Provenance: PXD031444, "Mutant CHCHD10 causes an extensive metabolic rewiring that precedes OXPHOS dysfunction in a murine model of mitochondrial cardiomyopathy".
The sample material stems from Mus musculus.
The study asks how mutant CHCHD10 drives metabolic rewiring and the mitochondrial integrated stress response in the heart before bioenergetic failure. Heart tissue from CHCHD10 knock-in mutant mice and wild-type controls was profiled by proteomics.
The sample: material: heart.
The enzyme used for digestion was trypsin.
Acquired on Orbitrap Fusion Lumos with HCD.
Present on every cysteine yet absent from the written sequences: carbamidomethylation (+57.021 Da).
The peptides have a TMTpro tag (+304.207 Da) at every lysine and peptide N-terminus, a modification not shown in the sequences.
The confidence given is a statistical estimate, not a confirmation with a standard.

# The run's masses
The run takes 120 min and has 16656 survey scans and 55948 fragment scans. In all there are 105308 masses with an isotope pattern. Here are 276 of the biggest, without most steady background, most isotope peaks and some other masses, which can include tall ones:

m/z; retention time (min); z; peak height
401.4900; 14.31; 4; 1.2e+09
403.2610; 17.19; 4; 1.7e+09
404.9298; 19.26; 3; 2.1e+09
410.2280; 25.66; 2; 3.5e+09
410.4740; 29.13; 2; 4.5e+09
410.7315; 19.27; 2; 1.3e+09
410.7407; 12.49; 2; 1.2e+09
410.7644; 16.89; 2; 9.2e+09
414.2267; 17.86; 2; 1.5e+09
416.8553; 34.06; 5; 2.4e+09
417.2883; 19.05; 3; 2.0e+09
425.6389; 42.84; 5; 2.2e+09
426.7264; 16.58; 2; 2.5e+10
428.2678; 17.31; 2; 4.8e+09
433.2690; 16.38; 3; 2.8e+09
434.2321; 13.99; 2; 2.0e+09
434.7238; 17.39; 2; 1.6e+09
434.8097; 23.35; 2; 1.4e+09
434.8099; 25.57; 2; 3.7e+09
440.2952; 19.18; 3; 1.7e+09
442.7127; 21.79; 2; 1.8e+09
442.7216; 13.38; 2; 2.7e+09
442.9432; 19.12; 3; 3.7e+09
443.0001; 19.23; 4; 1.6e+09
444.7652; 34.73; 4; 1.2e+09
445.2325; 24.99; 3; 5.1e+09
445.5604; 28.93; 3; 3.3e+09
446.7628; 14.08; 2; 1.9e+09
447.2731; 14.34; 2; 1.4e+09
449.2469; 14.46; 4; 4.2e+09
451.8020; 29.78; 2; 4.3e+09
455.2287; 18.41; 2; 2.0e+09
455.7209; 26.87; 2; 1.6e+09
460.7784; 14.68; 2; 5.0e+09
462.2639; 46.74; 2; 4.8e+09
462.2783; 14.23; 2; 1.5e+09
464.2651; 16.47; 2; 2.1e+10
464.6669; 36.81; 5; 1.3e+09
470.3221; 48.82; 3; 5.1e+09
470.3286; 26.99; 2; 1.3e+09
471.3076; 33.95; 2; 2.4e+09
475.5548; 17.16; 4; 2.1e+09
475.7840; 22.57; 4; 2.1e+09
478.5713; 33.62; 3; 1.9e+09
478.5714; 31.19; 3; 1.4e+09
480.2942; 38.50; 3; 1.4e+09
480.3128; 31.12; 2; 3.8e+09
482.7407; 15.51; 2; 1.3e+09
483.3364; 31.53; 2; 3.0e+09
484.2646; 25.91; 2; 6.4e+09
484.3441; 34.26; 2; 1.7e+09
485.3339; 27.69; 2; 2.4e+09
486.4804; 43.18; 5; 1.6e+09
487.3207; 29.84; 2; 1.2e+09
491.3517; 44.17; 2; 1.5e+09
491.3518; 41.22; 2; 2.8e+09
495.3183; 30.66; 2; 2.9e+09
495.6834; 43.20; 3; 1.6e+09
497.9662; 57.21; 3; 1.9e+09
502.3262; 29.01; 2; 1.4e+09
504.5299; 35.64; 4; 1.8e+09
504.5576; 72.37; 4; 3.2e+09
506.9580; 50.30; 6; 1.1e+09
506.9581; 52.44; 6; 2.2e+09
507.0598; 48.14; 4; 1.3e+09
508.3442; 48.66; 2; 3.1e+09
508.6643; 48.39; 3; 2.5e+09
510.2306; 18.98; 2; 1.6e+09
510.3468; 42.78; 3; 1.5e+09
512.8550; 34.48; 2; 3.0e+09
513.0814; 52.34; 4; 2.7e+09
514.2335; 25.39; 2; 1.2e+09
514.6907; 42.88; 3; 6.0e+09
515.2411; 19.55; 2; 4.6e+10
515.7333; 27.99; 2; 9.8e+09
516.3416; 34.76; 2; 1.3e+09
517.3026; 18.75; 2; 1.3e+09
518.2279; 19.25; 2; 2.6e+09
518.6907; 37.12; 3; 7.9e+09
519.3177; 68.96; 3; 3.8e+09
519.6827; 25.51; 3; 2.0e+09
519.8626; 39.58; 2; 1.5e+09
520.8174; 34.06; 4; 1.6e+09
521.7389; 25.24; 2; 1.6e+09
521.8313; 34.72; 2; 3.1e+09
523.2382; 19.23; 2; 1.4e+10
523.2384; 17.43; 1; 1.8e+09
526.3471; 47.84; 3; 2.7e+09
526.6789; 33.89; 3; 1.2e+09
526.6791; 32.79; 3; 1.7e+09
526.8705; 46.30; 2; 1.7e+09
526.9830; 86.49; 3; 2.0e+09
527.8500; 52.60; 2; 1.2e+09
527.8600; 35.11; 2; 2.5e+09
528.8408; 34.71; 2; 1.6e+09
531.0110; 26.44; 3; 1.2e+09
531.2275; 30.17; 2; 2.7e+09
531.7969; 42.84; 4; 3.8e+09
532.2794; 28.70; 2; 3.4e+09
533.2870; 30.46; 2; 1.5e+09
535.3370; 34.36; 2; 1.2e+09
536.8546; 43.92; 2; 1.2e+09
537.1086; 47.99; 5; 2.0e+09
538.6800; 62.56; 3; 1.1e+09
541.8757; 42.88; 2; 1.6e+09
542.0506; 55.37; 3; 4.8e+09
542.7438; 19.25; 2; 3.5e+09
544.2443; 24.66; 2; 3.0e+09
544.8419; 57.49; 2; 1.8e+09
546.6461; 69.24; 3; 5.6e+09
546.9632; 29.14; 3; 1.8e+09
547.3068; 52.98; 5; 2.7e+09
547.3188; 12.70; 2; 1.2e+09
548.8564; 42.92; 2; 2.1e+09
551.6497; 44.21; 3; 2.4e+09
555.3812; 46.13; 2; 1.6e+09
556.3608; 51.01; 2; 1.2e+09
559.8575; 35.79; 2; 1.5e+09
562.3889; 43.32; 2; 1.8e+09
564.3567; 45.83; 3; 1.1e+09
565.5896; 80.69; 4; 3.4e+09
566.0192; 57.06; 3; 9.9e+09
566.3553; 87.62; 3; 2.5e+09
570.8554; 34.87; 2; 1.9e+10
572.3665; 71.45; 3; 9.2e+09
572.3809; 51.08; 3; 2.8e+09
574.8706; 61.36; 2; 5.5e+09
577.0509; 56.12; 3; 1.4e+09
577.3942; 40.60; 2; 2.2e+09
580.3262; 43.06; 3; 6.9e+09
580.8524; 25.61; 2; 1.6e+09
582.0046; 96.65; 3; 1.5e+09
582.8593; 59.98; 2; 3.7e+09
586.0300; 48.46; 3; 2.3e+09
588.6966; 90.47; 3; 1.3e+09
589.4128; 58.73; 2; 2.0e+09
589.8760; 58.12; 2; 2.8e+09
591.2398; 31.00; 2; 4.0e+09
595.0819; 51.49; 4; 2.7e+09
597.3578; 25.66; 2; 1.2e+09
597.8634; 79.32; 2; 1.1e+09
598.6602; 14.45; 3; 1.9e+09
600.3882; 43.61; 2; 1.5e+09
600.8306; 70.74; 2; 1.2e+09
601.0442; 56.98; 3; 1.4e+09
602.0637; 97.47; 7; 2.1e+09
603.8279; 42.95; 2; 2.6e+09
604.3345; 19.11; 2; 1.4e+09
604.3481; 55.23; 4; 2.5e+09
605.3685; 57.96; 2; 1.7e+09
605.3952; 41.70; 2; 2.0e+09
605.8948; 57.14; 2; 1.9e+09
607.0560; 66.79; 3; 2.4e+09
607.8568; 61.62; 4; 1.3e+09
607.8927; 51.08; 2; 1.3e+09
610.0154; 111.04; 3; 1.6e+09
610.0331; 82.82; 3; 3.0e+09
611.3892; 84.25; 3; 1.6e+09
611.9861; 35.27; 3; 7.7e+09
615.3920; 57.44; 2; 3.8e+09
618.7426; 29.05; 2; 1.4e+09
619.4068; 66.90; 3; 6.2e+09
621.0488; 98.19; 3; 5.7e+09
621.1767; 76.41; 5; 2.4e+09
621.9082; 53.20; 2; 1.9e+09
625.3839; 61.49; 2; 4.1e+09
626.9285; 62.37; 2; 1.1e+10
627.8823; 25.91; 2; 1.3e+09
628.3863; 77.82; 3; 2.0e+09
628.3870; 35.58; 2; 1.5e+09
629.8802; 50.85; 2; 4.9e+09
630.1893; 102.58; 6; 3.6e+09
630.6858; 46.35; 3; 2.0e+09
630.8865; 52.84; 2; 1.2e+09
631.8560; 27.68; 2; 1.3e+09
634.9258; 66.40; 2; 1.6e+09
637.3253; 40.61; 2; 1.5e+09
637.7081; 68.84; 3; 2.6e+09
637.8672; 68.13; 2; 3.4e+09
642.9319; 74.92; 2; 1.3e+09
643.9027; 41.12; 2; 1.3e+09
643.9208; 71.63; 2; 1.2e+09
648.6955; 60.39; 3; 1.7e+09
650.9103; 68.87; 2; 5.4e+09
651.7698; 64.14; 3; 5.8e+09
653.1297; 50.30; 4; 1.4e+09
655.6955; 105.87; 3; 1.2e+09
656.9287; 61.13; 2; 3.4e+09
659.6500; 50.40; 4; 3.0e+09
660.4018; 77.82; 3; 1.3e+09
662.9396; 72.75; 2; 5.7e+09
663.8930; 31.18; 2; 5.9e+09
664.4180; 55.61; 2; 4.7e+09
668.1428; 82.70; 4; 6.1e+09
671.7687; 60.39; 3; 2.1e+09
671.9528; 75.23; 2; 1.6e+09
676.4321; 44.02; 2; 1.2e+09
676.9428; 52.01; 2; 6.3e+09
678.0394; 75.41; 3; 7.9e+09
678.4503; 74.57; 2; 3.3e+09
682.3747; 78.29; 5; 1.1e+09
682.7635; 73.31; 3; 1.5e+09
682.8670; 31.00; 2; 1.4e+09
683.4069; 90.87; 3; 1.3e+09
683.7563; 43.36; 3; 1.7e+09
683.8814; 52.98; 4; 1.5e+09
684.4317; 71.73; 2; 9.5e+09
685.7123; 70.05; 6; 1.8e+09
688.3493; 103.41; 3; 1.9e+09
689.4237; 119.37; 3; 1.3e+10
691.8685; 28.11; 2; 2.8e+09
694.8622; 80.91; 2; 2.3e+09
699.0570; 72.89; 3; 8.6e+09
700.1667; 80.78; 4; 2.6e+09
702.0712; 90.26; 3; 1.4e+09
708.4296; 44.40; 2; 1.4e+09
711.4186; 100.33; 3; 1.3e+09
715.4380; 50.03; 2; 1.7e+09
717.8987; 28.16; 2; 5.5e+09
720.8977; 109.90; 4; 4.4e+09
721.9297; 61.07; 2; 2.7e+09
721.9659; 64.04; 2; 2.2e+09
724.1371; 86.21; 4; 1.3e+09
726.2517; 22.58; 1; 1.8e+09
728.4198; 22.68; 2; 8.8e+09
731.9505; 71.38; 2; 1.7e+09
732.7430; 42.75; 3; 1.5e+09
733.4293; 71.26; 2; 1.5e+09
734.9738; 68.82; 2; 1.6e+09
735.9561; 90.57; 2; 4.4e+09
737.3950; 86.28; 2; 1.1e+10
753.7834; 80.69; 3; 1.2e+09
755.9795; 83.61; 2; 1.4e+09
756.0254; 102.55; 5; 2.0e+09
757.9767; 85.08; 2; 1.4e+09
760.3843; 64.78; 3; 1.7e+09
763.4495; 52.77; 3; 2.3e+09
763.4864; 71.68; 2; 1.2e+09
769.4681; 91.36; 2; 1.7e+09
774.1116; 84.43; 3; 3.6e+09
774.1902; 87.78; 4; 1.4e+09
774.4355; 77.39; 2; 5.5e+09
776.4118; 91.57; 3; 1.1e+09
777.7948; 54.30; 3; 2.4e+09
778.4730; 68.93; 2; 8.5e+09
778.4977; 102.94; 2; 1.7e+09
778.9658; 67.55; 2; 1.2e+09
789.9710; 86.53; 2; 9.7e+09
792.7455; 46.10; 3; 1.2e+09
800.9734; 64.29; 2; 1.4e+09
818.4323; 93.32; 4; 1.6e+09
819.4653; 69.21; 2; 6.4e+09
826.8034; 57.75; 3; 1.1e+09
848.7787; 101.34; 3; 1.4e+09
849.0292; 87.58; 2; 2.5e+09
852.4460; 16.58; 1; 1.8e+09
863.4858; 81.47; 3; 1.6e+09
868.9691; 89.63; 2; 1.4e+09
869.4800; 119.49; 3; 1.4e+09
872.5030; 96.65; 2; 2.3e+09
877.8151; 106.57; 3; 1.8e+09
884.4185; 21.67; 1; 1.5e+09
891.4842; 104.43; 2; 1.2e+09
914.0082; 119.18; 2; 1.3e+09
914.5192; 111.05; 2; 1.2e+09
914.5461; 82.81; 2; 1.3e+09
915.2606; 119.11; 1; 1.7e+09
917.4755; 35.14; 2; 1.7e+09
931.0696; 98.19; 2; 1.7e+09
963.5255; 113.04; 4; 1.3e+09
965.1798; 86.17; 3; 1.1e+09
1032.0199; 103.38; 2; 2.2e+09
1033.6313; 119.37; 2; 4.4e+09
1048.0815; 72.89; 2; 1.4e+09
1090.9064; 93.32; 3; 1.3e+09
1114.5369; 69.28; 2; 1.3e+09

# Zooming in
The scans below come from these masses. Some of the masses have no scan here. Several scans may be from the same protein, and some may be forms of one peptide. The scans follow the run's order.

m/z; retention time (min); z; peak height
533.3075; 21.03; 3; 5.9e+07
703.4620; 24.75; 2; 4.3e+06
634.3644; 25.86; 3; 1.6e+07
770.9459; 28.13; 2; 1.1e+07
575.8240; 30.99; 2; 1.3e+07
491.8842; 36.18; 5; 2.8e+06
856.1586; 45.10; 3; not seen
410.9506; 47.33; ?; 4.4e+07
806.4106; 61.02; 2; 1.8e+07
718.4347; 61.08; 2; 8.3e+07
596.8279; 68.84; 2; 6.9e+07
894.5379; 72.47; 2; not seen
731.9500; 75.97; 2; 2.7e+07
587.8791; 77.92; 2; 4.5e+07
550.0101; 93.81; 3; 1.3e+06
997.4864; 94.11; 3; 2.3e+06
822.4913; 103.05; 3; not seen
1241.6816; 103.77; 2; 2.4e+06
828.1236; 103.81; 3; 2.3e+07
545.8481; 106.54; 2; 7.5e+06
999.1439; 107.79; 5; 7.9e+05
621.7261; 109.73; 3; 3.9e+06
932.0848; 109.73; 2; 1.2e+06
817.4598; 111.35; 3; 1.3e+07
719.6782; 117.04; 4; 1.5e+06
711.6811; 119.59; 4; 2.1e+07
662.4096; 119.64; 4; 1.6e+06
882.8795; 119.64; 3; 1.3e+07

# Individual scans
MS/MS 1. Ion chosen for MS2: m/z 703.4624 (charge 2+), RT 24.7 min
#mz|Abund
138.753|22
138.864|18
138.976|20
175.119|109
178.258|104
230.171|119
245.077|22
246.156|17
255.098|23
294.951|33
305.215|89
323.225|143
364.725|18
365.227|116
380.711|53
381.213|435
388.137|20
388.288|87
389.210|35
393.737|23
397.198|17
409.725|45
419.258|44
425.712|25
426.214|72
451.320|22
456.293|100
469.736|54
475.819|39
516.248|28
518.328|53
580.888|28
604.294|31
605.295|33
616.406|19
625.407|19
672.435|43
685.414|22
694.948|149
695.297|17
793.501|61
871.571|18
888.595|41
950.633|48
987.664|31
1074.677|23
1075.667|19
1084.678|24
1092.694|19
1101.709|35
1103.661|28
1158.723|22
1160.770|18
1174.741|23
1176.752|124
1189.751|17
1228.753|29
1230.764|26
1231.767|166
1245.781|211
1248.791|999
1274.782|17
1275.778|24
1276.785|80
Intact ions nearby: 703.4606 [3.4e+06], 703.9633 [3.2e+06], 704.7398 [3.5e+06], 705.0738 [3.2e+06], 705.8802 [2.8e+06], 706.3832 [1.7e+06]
Peak annotations: no ion series assigned
Putative peptide: not identified

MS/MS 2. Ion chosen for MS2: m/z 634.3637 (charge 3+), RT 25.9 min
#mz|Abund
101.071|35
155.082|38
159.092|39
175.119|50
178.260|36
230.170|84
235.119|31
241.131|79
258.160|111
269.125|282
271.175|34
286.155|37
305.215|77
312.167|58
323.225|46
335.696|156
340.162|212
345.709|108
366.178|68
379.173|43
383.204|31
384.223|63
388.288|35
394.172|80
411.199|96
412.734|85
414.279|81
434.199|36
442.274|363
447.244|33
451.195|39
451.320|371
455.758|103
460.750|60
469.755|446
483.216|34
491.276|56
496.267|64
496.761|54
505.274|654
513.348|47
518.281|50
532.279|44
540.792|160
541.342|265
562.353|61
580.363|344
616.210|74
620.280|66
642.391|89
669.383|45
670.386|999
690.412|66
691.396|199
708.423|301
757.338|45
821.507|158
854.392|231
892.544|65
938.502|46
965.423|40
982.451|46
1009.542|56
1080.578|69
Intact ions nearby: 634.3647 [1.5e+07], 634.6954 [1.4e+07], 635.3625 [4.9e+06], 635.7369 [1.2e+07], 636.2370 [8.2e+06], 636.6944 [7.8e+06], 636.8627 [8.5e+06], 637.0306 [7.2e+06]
Peak annotations: 101.071 (imm(Q)) | 155.082 (int PG) | 269.125 (int PGN) | 271.175 (b_2++) | 305.215 (whole tag) | 335.696 (b_3++) | 340.162 (int PGNA) | 345.709 (y_3-H2O++) | 384.223 (b_4++) | 411.199 (int PGNAA) | 412.734 (b_5++) | 414.279 (a_1) | 442.274 (b_1) | 451.320 (y_1) | 460.750 (b_6-H2O++) | 469.755 (b_6++) | 496.267 (b_7-H2O++) | 496.761 (b_7-NH3++) | 505.274 (b_7++) | 513.348 (a_2) | 532.279 (b_8-NH3++) | 540.792 (b_8++) | 541.342 (b_2) | 562.353 (y_2-H2O) | 580.363 (y_2) | 642.391 (a_3) | 670.386 (b_3) | 690.412 (y_3-H2O) | 691.396 (y_3-NH3) | 708.423 (y_3) | 821.507 (y_4) | 892.544 (y_5) | 938.502 (b_6) | 1009.542 (b_7) | 1080.578 (b_8)
Putative peptide: HVEPGNAAIQEK
Estimated probability: 99%
Lower-ranked matches: none in contention
Protein: Hydroxyacylglutathione hydrolase, mitochondrial (Hagh, Q99KB8)

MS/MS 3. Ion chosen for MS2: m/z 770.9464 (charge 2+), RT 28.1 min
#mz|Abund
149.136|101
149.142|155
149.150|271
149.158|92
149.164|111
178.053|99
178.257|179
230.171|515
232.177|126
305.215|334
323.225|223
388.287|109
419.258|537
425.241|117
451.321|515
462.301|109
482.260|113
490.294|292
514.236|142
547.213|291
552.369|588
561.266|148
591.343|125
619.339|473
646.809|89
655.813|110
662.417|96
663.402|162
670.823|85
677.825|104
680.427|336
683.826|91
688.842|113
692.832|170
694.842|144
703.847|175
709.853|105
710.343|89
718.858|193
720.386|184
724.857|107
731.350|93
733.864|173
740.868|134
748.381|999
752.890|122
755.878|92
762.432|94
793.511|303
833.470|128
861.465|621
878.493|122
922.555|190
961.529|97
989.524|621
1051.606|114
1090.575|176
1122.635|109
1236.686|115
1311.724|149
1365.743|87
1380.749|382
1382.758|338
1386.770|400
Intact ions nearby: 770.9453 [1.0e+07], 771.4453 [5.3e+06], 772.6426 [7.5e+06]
Peak annotations: 305.215 (whole tag) | 419.258 (b_1) | 451.321 (y_1) | 462.301 (a_2) | 490.294 (b_2) | 552.369 (y_2) | 591.343 (a_3) | 619.339 (b_3) | 662.417 (y_3-H2O) | 663.402 (y_3-NH3) | 680.427 (y_3) | 720.386 (a_4) | 731.350 (b_4-NH3) | 748.381 (b_4) | 762.432 (precursor-NH3++) | 793.511 (y_4) | 833.470 (a_5) | 861.465 (b_5) | 922.555 (y_5) | 961.529 (a_6) | 989.524 (b_6) | 1051.606 (y_6) | 1090.575 (b_7) | 1122.635 (y_7)
Putative peptide: NAEELQTK
Estimated probability: 99%
Lower-ranked matches: none in contention
Protein: Apolipoprotein A-IV (Apoa4, P06728)

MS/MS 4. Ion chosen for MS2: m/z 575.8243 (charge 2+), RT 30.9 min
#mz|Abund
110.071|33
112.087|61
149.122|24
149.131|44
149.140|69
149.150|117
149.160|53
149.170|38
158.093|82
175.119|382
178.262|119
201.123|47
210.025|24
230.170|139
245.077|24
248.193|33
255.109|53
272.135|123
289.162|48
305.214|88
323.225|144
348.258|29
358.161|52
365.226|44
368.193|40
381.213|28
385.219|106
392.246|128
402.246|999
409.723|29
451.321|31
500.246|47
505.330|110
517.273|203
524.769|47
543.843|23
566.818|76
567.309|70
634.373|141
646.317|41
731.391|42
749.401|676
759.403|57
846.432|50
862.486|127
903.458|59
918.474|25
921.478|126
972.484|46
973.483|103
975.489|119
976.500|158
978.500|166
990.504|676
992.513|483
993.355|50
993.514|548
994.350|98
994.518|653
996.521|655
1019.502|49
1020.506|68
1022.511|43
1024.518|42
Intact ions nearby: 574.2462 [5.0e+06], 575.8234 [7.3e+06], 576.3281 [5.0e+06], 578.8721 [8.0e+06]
Peak annotations: 112.087 (imm(R-NH3)) | 158.093 (y_1-NH3) | 175.119 (y_1) | 272.135 (y_2-NH3) | 289.162 (y_2) | 305.214 (whole tag) | 358.161 (int LED) | 385.219 (y_3-NH3) | 392.246 (b_1) | 402.246 (y_3) | 500.246 (y_4-NH3) | 505.330 (b_2) | 517.273 (y_4) | 566.818 (precursor-H2O++) | 567.309 (precursor-NH3++) | 634.373 (b_3) | 646.317 (y_5) | 731.391 (b_4-H2O) | 749.401 (b_4) | 759.403 (y_6) | 862.486 (b_5)
Putative peptide: SLEDLNR
Estimated probability: 99%
Lower-ranked matches: none in contention
Protein: Apolipoprotein A-IV (Apoa4, P06728)

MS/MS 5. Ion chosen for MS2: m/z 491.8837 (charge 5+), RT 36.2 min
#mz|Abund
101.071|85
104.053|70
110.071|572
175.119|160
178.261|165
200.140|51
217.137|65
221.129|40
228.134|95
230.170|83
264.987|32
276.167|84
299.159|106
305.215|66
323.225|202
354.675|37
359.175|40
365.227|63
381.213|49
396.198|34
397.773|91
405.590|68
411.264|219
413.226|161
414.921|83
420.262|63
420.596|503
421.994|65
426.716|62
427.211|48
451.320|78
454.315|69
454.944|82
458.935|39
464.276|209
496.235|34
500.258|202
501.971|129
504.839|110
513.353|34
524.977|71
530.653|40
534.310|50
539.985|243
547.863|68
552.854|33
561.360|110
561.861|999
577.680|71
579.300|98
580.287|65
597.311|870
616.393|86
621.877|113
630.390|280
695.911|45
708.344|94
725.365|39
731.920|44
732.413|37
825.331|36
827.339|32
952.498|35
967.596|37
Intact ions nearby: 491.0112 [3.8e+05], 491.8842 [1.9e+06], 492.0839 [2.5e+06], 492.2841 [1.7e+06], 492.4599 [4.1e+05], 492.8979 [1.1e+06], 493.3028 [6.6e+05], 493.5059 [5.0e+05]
Peak annotations: 101.071 (imm(Q)) | 104.053 (imm(M)) | 110.071 (imm(H)) | 175.119 (y_1) | 200.140 (int IN-CO) | 228.134 (int IN) | 276.167 (y_2) | 299.159 (y_5++) | 305.215 (whole tag) | 354.675 (y_6-NH3++) | 359.175 (int MIN) | 396.198 (y_3-NH3) | 397.773 (b_2++) | 413.226 (y_3) | 420.596 (b_6+++) | 454.315 (b_3++) | 464.276 (b_7+++) | 496.235 (int NHMI) | 500.258 (y_4) | 501.971 (b_8+++) | 504.839 (b_4++) | 539.985 (b_9+++) | 552.854 (b_5-H2O++) | 561.861 (b_5++) | 577.680 (b_10+++) | 579.300 (y_5-H2O) | 580.287 (y_5-NH3) | 597.311 (y_5) | 621.877 (b_6-NH3++) | 630.390 (b_6++) | 695.911 (b_7++) | 708.344 (y_6-NH3) | 725.365 (y_6) | 952.498 (y_8)
Putative peptide: GKLTNHMINLQPSHTR
Estimated probability: 99%
Lower-ranked matches: none in contention
Protein: NADH-ubiquinone oxidoreductase chain 4 (Mtnd4, P03911)

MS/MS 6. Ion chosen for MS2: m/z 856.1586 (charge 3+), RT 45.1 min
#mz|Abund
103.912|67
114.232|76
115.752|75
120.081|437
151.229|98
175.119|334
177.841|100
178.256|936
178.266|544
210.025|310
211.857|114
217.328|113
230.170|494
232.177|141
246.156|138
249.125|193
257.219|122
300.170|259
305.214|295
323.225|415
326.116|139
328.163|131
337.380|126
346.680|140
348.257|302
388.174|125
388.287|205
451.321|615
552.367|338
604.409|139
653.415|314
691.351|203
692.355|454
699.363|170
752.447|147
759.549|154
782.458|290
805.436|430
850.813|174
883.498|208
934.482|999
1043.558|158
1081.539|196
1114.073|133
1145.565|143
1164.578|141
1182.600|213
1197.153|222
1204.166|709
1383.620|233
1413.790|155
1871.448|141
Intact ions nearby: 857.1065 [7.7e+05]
Peak annotations: no ion series assigned
Putative peptide: unknown
A peptide near this m/z would explain some peaks: SENGLEFTSSGSANTETTK, charge 3, m/z 856.77; its peaks: 451.321 (y_1) | 552.367 (y_2) | 653.415 (y_3) | 692.355 (b_4) | 782.458 (y_4) | 805.436 (b_5) | 934.482 (b_6) | 1182.600 (b_8)

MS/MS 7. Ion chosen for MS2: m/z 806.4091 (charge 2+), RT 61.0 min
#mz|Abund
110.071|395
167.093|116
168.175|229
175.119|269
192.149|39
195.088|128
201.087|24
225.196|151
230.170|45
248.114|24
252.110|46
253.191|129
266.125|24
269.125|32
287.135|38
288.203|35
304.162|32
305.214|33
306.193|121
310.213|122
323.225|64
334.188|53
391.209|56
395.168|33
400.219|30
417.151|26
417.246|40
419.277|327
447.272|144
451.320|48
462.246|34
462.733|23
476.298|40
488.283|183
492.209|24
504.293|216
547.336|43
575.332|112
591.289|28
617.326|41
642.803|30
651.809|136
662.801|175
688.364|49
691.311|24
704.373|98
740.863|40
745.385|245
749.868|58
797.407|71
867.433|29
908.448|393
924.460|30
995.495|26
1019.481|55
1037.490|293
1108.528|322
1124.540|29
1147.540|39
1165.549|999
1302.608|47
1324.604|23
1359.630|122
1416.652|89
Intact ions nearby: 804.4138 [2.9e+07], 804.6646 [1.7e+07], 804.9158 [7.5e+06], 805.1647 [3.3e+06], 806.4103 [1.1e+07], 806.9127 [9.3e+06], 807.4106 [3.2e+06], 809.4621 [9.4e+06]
Peak annotations: 175.119 (y_1) | 288.203 (y_2) | 305.214 (whole tag) | 400.219 (y_3-NH3) | 417.246 (y_3) | 797.407 (precursor-H2O++) | 1019.481 (b_7-H2O) | 1037.490 (b_7) | 1108.528 (b_8) | 1324.604 (b_10)
Putative peptide: ETTAQSDASEIR
Estimated probability: 60%
Lower-ranked matches: something else (prob. 40%)
Protein: Circadian locomoter output cycles protein kaput (Clock, O08785), if the peptide is right

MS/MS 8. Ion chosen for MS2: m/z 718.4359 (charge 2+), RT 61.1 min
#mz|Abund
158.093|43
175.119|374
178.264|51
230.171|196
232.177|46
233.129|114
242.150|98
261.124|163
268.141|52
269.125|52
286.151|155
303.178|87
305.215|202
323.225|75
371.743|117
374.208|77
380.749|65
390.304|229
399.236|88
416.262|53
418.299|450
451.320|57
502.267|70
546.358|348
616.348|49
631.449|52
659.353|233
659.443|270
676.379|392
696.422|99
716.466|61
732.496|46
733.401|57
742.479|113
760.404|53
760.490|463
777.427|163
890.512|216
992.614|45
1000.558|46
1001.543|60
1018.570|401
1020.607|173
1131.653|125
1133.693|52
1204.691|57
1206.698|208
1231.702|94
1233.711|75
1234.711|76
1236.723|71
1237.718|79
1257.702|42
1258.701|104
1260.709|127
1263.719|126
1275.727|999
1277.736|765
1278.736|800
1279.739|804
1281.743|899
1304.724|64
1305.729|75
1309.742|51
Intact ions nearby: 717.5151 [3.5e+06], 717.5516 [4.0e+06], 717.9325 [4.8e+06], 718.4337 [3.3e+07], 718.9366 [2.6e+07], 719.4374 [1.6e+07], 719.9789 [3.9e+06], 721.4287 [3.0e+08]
Peak annotations: 158.093 (y_1-NH3) | 175.119 (y_1) | 286.151 (y_2-NH3) | 303.178 (y_2) | 305.215 (whole tag) | 374.208 (int PYI) | 390.304 (a_1) | 399.236 (y_3-NH3) | 416.262 (y_3) | 418.299 (b_1) | 502.267 (int PYIQ) | 546.358 (b_2) | 631.449 (a_3) | 659.353 (y_5-NH3) | 659.443 (b_3) | 676.379 (y_5) | 732.496 (a_4) | 742.479 (b_4-H2O) | 760.404 (y_6-NH3) | 760.490 (b_4) | 777.427 (y_6) | 890.512 (y_7) | 992.614 (a_6) | 1000.558 (y_8-H2O) | 1001.543 (y_8-NH3) | 1018.570 (y_8) | 1020.607 (b_6) | 1133.693 (b_7)
Putative peptide: LQLTPYIQR
Estimated probability: 99%
Lower-ranked matches: none in contention
Protein: Apolipoprotein A-IV (Apoa4, P06728)

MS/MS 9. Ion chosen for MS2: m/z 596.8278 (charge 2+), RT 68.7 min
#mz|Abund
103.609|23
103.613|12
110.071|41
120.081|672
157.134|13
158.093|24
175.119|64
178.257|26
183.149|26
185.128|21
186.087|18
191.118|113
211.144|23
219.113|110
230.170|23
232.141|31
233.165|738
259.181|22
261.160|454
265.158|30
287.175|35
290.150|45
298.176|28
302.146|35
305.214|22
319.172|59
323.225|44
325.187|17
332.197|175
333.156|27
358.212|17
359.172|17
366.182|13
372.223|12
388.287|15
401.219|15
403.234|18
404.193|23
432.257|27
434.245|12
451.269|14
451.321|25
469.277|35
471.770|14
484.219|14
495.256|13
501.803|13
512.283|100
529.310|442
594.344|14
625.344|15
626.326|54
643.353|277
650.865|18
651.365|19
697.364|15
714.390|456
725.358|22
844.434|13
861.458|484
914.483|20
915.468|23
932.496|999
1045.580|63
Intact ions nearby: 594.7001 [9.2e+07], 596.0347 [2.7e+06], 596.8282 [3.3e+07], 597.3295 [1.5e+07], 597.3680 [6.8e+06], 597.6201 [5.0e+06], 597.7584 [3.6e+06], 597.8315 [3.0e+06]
Peak annotations: no ion series assigned
Putative peptide: not identified

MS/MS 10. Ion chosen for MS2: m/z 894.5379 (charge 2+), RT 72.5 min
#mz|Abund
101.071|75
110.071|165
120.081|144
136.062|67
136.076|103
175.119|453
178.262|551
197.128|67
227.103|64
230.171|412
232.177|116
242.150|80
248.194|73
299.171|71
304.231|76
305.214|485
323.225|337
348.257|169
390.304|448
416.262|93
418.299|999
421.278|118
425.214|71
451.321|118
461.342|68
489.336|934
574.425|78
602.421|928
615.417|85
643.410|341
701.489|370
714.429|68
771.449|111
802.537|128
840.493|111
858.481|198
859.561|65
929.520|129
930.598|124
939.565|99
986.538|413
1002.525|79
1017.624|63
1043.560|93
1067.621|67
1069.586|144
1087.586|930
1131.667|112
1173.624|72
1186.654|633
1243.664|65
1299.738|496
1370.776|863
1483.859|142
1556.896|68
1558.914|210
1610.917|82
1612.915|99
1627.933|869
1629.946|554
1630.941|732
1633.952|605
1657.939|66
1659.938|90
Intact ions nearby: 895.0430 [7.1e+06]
Peak annotations: 175.119 (y_1) | 242.150 (int IGA) | 299.171 (int GIGA) | 305.214 (whole tag) | 390.304 (a_1) | 416.262 (y_4) | 418.299 (b_1) | 461.342 (a_2) | 489.336 (b_2) | 574.425 (a_3) | 602.421 (b_3) | 701.489 (b_4) | 714.429 (y_8) | 771.449 (y_9) | 802.537 (b_5) | 858.481 (y_10) | 859.561 (b_6) | 929.520 (y_11) | 930.598 (b_7) | 986.538 (y_12) | 1017.624 (b_8) | 1069.586 (y_13-H2O) | 1087.586 (y_13) | 1131.667 (b_10) | 1186.654 (y_14) | 1299.738 (y_15) | 1370.776 (y_16)
Putative peptide: LALVTGASGGIGAAVAR
Estimated probability: 99%
Lower-ranked matches: none in contention
Protein: Dehydrogenase/reductase SDR family member 11 (Dhrs11, Q3U0B3)

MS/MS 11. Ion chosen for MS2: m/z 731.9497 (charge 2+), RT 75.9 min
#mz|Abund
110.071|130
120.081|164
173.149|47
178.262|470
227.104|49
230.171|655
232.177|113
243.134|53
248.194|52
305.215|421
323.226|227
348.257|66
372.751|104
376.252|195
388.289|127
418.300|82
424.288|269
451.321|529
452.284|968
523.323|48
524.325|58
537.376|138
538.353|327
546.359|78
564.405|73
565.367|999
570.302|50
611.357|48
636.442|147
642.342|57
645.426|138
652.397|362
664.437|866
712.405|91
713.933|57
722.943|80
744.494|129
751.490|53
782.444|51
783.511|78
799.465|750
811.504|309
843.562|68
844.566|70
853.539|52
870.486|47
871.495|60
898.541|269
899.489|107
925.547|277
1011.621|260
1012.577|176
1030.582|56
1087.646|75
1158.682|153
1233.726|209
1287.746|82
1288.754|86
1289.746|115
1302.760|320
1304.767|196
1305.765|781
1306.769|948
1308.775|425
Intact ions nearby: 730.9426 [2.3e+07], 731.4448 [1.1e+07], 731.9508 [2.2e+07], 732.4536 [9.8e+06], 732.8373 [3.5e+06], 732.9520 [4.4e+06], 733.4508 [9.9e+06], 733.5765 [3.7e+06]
Peak annotations: 120.081 (imm(F)) | 305.215 (whole tag) | 424.288 (a_1) | 451.321 (y_1) | 452.284 (b_1) | 537.376 (a_2) | 538.353 (y_2) | 565.367 (b_2) | 636.442 (a_3) | 652.397 (y_3) | 664.437 (b_3) | 722.943 (precursor-H2O++) | 782.444 (y_4-NH3) | 783.511 (a_4) | 799.465 (y_4) | 811.504 (b_4) | 898.541 (y_5) | 925.547 (b_5) | 1011.621 (y_6) | 1012.577 (b_6)
Putative peptide: FLVFNSK
Estimated probability: 98%
Lower-ranked matches: none in contention
Protein: Glycerol kinase (Gk, Q64516) (or a close relative)

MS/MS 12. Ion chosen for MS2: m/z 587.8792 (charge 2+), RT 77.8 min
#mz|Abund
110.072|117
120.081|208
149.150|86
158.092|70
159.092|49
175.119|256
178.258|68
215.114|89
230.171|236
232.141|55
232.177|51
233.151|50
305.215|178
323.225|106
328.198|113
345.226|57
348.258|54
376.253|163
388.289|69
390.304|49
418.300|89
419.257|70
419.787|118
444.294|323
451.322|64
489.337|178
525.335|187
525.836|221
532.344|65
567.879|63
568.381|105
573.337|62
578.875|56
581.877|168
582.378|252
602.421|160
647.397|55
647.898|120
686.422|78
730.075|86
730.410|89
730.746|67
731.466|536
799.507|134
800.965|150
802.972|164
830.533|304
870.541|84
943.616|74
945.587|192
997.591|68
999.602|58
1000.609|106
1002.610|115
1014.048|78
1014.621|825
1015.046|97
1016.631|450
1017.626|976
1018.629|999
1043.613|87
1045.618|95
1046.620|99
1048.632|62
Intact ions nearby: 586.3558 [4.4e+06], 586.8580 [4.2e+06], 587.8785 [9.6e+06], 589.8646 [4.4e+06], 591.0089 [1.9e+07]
Peak annotations: 158.092 (y_1-NH3) | 175.119 (y_1) | 215.114 (y_2-NH3) | 232.141 (y_2) | 305.215 (whole tag) | 328.198 (y_3-NH3) | 345.226 (y_3) | 348.258 (a_1) | 376.253 (b_1) | 444.294 (y_4) | 489.337 (b_2) | 573.337 (y_5) | 578.875 (precursor-H2O++) | 602.421 (b_3) | 686.422 (y_6) | 731.466 (b_4) | 799.507 (y_7) | 830.533 (b_5) | 943.616 (b_6)
Putative peptide: ALLEVLGR
Estimated probability: 99%
Lower-ranked matches: none in contention
Protein: Hydroxyacylglutathione hydrolase, mitochondrial (Hagh, Q99KB8)

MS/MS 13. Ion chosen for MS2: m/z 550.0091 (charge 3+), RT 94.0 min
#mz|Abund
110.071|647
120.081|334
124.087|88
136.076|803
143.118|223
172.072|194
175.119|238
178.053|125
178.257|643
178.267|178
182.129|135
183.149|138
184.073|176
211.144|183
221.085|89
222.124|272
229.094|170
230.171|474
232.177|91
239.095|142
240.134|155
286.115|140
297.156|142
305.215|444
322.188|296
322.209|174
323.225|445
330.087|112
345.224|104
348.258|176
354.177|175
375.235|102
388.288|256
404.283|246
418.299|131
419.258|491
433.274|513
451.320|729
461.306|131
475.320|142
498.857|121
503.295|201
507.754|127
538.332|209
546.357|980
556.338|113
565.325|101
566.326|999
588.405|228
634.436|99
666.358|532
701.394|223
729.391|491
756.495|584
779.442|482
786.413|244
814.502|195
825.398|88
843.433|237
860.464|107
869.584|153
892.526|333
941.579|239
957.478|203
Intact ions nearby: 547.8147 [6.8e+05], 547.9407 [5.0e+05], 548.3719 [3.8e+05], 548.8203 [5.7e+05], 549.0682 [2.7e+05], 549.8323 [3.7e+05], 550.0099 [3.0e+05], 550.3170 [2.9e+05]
Peak annotations: 136.076 (imm(Y)) | 175.119 (y_1) | 305.215 (whole tag) | 375.235 (y_3) | 433.274 (b_1) | 503.295 (y_4) | 546.357 (b_2) | 666.358 (y_5) | 756.495 (b_4) | 779.442 (y_6) | 869.584 (b_5) | 892.526 (y_7)
Putative peptide: QLPLLLYQVTR
Estimated probability: 99%
Lower-ranked matches: none in contention
Protein: Probable proline--tRNA ligase, mitochondrial (Pars2, Q8CFI5)

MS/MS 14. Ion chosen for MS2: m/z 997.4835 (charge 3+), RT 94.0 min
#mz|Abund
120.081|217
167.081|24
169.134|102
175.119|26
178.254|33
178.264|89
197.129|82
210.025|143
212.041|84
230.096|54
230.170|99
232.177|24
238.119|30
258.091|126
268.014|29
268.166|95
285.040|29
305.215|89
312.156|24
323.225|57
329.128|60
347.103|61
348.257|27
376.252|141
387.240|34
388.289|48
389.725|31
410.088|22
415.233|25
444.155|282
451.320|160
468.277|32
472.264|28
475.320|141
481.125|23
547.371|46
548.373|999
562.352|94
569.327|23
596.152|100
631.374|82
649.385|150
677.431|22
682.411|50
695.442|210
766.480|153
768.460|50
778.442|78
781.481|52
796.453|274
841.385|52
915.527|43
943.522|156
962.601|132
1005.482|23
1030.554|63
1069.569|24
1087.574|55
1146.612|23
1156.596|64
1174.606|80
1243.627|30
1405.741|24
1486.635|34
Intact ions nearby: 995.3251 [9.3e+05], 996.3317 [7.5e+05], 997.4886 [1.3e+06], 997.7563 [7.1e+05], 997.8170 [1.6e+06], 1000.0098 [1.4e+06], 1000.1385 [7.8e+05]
Peak annotations: no ion series assigned
Putative peptide: none found

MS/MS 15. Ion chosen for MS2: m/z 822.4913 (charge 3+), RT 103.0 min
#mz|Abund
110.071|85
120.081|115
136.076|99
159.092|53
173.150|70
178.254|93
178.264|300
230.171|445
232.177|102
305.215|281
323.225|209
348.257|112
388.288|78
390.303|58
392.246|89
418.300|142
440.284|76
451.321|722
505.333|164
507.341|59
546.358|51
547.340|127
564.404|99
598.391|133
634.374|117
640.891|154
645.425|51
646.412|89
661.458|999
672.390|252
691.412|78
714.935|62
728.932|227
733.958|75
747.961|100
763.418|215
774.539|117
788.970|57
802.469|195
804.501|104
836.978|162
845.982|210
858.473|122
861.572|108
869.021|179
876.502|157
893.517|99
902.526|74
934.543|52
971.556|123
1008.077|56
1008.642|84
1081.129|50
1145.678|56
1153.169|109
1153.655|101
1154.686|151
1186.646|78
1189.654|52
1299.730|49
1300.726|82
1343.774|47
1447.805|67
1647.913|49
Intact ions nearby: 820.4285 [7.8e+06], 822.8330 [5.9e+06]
Peak annotations: 120.081 (imm(F)) | 305.215 (whole tag) | 390.303 (a_1) | 418.300 (b_1) | 451.321 (y_1) | 547.340 (b_2) | 598.391 (y_2) | 640.891 (b_6++) | 646.412 (b_3) | 691.412 (b_7++) | 747.961 (b_8++) | 804.501 (b_9++) | 858.473 (y_4) | 869.021 (b_10++) | 934.543 (b_11++) | 971.556 (y_5) | 1008.077 (b_12++) | 1300.726 (y_8)
Putative peptide: LEVSKDTLLEMFK
Estimated probability: 99%
Lower-ranked matches: none in contention
Protein: Threonine--tRNA ligase 2, cytoplasmic (Tars3, Q8BLY2)

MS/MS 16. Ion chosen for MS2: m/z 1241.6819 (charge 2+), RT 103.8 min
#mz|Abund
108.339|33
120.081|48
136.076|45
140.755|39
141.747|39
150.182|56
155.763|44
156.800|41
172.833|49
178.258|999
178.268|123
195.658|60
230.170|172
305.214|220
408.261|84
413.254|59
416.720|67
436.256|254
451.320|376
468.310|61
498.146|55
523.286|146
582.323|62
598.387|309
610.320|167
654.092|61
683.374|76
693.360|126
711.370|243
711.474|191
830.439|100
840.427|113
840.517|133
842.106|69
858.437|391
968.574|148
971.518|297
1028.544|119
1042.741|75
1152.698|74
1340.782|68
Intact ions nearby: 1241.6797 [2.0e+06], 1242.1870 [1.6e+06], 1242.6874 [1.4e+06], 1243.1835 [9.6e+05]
Peak annotations: 120.081 (imm(F)) | 305.214 (whole tag) | 408.261 (a_1) | 436.256 (b_1) | 451.320 (y_1) | 523.286 (b_2) | 582.323 (a_3) | 598.387 (y_2) | 610.320 (b_3) | 683.374 (a_4) | 693.360 (b_4-H2O) | 711.370 (b_4) | 711.474 (y_3) | 830.439 (a_5) | 840.427 (b_5-H2O) | 840.517 (y_4) | 858.437 (b_5) | 968.574 (y_5) | 971.518 (b_6) | 1028.544 (b_7) | 1152.698 (y_7) | 1340.782 (y_9)
Putative peptide: MSSTFIGNSTAIQELFK
Estimated probability: 90%
Lower-ranked matches: none in contention
Protein: Tubulin beta-3 chain (Tubb3, Q9ERD7)

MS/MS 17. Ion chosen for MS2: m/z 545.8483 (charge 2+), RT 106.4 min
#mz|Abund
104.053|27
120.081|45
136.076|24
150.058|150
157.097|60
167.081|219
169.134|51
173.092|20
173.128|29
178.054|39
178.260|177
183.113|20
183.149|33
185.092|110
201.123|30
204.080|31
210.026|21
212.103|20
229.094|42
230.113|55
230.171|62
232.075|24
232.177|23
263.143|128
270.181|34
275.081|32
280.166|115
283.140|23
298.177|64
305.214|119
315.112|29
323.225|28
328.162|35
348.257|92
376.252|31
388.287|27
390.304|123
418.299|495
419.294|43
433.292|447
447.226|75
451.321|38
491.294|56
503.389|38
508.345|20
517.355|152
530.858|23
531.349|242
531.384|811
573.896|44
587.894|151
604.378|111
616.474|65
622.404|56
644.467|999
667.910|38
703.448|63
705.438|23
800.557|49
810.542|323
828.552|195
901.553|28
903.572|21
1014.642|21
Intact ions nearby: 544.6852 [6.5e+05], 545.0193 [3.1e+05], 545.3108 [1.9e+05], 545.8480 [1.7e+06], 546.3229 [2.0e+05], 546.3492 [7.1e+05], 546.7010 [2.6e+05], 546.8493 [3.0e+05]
Peak annotations: 104.053 (imm(M)) | 150.058 (y_1) | 157.097 (int PS-CO) | 167.081 (int PS-H2O) | 173.128 (int SL-CO) | 183.113 (int SL-H2O) | 185.092 (int PS) | 201.123 (int SL) | 263.143 (y_2) | 280.166 (int LPS-H2O) | 298.177 (int LPS) | 305.214 (whole tag) | 390.304 (a_1) | 418.299 (b_1) | 447.226 (y_4) | 503.389 (a_2) | 531.384 (b_2) | 616.474 (a_3) | 644.467 (b_3) | 800.557 (a_5) | 810.542 (b_5-H2O) | 828.552 (b_5)
Putative peptide: IILPSLM
Estimated probability: 60%
Lower-ranked matches: IIIPSLM (prob. 30%)
I/L variants: identical fragment masses.
Protein: NADH-ubiquinone oxidoreductase chain 4 (Mtnd4, P03911)

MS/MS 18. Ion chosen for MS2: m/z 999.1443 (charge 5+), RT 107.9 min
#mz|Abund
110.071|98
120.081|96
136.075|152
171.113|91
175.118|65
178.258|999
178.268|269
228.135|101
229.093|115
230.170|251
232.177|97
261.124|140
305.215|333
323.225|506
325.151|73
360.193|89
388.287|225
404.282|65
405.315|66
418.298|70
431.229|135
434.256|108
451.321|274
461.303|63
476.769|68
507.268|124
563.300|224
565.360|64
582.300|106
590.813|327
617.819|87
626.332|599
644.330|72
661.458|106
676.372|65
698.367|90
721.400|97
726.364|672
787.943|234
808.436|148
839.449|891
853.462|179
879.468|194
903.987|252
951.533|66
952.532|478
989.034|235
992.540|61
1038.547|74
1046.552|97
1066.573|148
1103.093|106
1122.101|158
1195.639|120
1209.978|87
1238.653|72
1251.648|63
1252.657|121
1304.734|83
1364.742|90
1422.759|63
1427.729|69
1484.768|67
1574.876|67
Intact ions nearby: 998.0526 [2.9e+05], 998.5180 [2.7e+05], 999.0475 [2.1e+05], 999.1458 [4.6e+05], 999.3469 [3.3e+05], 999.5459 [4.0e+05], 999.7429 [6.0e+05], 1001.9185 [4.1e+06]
Peak annotations: no ion series assigned
Putative peptide: no reliable match

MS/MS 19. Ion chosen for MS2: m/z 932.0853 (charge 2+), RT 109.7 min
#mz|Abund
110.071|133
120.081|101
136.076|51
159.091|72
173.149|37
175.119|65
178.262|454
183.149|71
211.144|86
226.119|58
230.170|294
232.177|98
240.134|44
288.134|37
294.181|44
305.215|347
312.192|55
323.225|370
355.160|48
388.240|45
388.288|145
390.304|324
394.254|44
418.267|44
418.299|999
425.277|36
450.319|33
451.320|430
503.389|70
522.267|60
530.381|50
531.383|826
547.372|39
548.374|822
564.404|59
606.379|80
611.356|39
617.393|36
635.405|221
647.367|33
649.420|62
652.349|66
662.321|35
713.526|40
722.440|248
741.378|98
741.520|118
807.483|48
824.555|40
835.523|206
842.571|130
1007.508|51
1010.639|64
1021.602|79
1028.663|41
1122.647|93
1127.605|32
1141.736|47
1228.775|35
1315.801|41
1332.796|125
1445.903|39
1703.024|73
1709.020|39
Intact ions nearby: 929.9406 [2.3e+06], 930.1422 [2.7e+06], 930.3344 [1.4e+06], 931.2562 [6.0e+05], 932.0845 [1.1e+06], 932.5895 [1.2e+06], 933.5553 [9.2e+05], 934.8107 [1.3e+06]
Peak annotations: 159.091 (imm(W)) | 183.149 (int LP-CO) | 211.144 (int LP) | 288.134 (int TW) | 294.181 (int PLT-H2O) | 305.215 (whole tag) | 312.192 (int PLT) | 390.304 (a_1) | 418.267 (y_5++) | 418.299 (b_1) | 425.277 (int LPLT) | 451.320 (y_1) | 503.389 (a_2) | 531.383 (b_2) | 548.374 (y_2) | 611.356 (int PLTWL) | 617.393 (y_3-H2O) | 635.405 (y_3) | 713.526 (a_4) | 722.440 (y_4) | 741.520 (b_4) | 824.555 (b_5-H2O) | 835.523 (y_5) | 842.571 (b_5) | 1010.639 (b_6-H2O) | 1021.602 (y_6) | 1028.663 (b_6) | 1122.647 (y_7) | 1141.736 (b_7) | 1228.775 (b_8) | 1315.801 (b_9) | 1332.796 (y_9)
Putative peptide: LLPLTWLSSPK
Estimated probability: 99%
Lower-ranked matches: none in contention
Protein: NADH-ubiquinone oxidoreductase chain 4 (Mtnd4, P03911)

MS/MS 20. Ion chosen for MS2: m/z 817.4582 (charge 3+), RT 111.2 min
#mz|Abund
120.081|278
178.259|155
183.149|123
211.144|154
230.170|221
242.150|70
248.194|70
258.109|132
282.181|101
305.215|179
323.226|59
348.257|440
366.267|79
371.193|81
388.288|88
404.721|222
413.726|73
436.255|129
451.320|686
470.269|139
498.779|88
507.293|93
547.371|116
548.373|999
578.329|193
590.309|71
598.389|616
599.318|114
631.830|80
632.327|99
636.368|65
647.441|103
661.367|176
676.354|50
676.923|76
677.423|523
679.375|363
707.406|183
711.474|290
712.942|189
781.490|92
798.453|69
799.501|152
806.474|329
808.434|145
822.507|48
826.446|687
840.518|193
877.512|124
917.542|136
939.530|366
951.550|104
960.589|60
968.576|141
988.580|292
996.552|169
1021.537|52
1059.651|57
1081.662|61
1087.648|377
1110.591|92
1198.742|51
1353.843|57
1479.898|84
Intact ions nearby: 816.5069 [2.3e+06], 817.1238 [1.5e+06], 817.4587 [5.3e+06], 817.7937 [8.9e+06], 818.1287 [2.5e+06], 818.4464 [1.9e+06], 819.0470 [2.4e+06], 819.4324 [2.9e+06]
Peak annotations: 120.081 (imm(F)) | 242.150 (int IQ) | 258.109 (int QE) | 305.215 (whole tag) | 371.193 (int IQE) | 436.255 (b_1) | 451.320 (y_1) | 507.293 (b_2) | 578.329 (b_3) | 598.389 (y_2) | 661.367 (b_4-H2O) | 679.375 (b_4) | 711.474 (y_3) | 798.453 (a_5) | 808.434 (b_5-H2O) | 822.507 (y_4-H2O) | 826.446 (b_5) | 840.518 (y_4) | 939.530 (b_6) | 951.550 (y_5-NH3) | 968.576 (y_5) | 996.552 (b_7) | 1081.662 (y_6) | 1110.591 (b_8)
Putative peptide: MAATFIGNSTAIQELFK
Estimated probability: 99%
Lower-ranked matches: none in contention
Protein: Tubulin beta-4A chain (Tubb4a, Q9D6F9)

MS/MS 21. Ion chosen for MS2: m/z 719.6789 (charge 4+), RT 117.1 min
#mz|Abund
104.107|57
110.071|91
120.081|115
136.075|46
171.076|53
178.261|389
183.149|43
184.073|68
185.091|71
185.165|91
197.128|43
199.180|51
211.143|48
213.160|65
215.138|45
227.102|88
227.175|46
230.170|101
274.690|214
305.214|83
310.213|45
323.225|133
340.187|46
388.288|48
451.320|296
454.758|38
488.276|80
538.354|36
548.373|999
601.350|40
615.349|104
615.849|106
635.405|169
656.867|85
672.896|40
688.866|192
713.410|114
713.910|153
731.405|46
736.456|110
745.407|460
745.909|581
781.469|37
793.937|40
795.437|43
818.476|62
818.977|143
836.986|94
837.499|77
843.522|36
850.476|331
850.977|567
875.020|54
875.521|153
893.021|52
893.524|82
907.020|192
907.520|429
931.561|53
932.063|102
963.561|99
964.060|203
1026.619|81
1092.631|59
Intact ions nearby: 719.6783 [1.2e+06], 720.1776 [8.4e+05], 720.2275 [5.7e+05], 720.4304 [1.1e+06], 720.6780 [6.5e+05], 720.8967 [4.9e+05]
Peak annotations: 110.071 (imm(H)) | 274.690 (y_2++) | 305.214 (whole tag) | 451.320 (y_1) | 548.373 (y_2) | 615.349 (b_8++) | 615.849 (b_8++ M+1) | 635.405 (y_3) | 688.866 (b_9++) | 736.456 (y_4) | 745.407 (b_10++) | 745.909 (b_10++ M+1) | 793.937 (b_11++) | 837.499 (y_5) | 850.476 (b_12++) | 850.977 (b_12++ M+1) | 907.020 (b_13++) | 963.561 (b_14++) | 964.060 (b_14++ M+1) | 1092.631 (b_7)
Putative peptide: ELTLM(ox)ALHM(ox)IPLILLTTSPK
Estimated probability: 99%
Lower-ranked matches: none in contention
Protein: NADH-ubiquinone oxidoreductase chain 4 (Mtnd4, P03911)

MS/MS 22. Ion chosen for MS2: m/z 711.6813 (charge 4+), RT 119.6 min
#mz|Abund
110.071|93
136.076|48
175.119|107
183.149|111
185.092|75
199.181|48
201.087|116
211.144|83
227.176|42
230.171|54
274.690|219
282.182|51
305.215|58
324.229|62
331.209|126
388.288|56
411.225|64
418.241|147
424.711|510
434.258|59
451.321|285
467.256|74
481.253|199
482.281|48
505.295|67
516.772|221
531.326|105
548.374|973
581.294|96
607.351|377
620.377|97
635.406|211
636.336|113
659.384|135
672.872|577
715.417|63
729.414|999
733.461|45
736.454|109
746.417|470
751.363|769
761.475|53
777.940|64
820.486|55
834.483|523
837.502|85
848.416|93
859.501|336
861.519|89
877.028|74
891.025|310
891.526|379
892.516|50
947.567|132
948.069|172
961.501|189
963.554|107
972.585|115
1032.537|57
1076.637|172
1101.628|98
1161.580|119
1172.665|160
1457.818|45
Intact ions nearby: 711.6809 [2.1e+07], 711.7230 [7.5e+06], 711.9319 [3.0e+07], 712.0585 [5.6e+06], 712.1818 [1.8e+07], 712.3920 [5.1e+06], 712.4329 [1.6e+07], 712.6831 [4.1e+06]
Compared with scan 21, the neutral mass is about 31.99 Da lighter. The peaks in common include that scan's y_1, y_2, y_2++, y_3, y_4 and y_5. Shifted by that mass, divided by the ion's charge: that scan's b_9++ to 672.872, b_10++ to 729.414, b_11++ to 777.940, b_12++ to 834.483, b_13++ to 891.025.
Peak annotations: 110.071 (imm(H)) | 183.149 (int IP-CO) | 185.092 (int SP) | 199.181 (int LI-CO) | 211.144 (int IP) | 227.176 (int LI) | 274.690 (y_2++) | 305.215 (whole tag) | 324.229 (int IPL) | 434.258 (b_1) | 451.321 (y_1) | 548.374 (y_2) | 607.351 (b_8++) | 635.406 (y_3) | 672.872 (b_9++) | 729.414 (b_10++) | 736.454 (y_4) | 761.475 (b_4) | 777.940 (b_11++) | 834.483 (b_12++) | 837.502 (y_5) | 891.025 (b_13++) | 891.526 (b_13++ M+1) | 892.516 (b_5) | 947.567 (b_14++) | 948.069 (b_14++ M+1) | 963.554 (b_6) | 1076.637 (b_7) | 1457.818 (b_10)
Putative peptide: ELTLMALHMIPLILLTTSPK
Estimated probability: 99%
Lower-ranked matches: none in contention
Protein: NADH-ubiquinone oxidoreductase chain 4 (Mtnd4, P03911)

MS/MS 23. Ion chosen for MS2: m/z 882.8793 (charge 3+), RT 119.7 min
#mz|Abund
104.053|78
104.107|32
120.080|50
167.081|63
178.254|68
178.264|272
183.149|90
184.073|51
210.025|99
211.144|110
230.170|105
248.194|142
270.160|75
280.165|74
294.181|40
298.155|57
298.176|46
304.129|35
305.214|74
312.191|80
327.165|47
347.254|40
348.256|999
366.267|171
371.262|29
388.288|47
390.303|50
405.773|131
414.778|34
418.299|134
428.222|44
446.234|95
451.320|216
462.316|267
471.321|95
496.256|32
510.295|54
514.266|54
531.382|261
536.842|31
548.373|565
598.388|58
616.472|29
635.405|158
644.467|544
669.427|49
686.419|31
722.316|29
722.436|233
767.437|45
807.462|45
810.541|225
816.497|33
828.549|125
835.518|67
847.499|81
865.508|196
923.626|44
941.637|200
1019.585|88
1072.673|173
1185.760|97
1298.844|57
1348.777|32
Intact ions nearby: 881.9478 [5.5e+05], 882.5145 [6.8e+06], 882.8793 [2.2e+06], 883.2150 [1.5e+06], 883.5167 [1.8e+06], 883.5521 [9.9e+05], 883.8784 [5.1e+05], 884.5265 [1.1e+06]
Compared with scan 19, this peptide measures about 783.46 Da heavier. The peaks in common include that scan's b_1, b_2, y_1, y_2, y_3, y_4 and y_5.
Peak annotations: 104.053 (imm(M)) | 183.149 (int LP-CO) | 211.144 (int LP) | 280.165 (int LPS-H2O) | 294.181 (int PLT-H2O) | 298.176 (int LPS) | 304.129 (int TW(ox)) | 305.214 (whole tag) | 312.191 (int PLT) | 390.303 (a_1) | 418.299 (b_1) | 451.320 (y_1) | 510.295 (y_6-H2O++) | 514.266 (int PLTW(ox)) | 531.382 (b_2) | 548.373 (y_2) | 616.472 (a_3) | 635.405 (y_3) | 644.467 (b_3) | 722.436 (y_4) | 810.541 (b_5-H2O) | 828.549 (b_5) | 835.518 (y_5) | 923.626 (b_6-H2O) | 941.637 (b_6) | 1019.585 (y_6-H2O) | 1072.673 (b_7) | 1185.760 (b_8) | 1298.844 (b_9) | 1348.777 (y_9)
Putative peptide: IILPSLMLLPLTW(ox)LSSPK
Estimated probability: 90%
Lower-ranked matches: IILPSLMLLP(ox)LTWLSSPK (prob. 5%)
The peaks do not settle the modification site.
Protein: NADH-ubiquinone oxidoreductase chain 4 (Mtnd4, P03911)

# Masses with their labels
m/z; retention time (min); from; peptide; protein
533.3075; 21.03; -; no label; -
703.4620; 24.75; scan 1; no label; -
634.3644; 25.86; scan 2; HVEPGNAAIQEK; Hagh
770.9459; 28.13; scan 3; NAEELQTK; Apoa4
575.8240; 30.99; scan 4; SLEDLNR; Apoa4
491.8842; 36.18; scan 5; GKLTNHMINLQPSHTR; Mtnd4
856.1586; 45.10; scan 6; no label; -
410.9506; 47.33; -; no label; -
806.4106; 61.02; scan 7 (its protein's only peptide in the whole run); ETTAQSDASEIR (uncertain); Clock, if the peptide is right (rests on one peptide)
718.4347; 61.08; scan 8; LQLTPYIQR; Apoa4
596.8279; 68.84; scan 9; no label; -
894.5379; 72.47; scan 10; LALVTGASGGIGAAVAR; Dhrs11
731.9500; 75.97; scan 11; FLVFNSK; Gk (or a close relative)
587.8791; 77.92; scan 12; ALLEVLGR; Hagh
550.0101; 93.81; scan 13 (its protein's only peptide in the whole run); QLPLLLYQVTR; Pars2 (rests on one peptide)
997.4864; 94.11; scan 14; no label; -
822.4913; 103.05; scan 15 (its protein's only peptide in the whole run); LEVSKDTLLEMFK; Tars3 (rests on one peptide)
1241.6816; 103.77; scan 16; MSSTFIGNSTAIQELFK; Tubb3
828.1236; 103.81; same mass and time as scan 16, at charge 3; MSSTFIGNSTAIQELFK; Tubb3
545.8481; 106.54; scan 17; IILPSLM (I or L uncertain); Mtnd4
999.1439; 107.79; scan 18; no label; -
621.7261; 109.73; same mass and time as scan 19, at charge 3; LLPLTWLSSPK; Mtnd4
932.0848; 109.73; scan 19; LLPLTWLSSPK; Mtnd4
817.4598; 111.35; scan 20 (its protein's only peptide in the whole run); MAATFIGNSTAIQELFK; Tubb4a (rests on one peptide)
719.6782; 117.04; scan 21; ELTLM(ox)ALHM(ox)IPLILLTTSPK; Mtnd4
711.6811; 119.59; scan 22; ELTLMALHMIPLILLTTSPK; Mtnd4
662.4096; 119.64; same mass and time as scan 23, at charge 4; IILPSLMLLPLTW(ox)LSSPK (site uncertain); Mtnd4
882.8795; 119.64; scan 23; IILPSLMLLPLTW(ox)LSSPK (site uncertain); Mtnd4

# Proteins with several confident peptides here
- Scans 2 and 12: 2 peptides of Hydroxyacylglutathione hydrolase, mitochondrial (Hagh, Q99KB8). These scans cover residues 204-211 and 234-245 of its 309 residues.
- Scans 3, 4 and 8: 3 peptides of Apolipoprotein A-IV (Apoa4, P06728). These scans cover residues 155-163, 248-255 and 288-294 of its 395 residues.
- Scans 5, 17, 19, 21, 22 and 23: 5 peptides of NADH-ubiquinone oxidoreductase chain 4 (Mtnd4, P03911). These scans cover residues 4-21 and 417-452 of its 459 residues.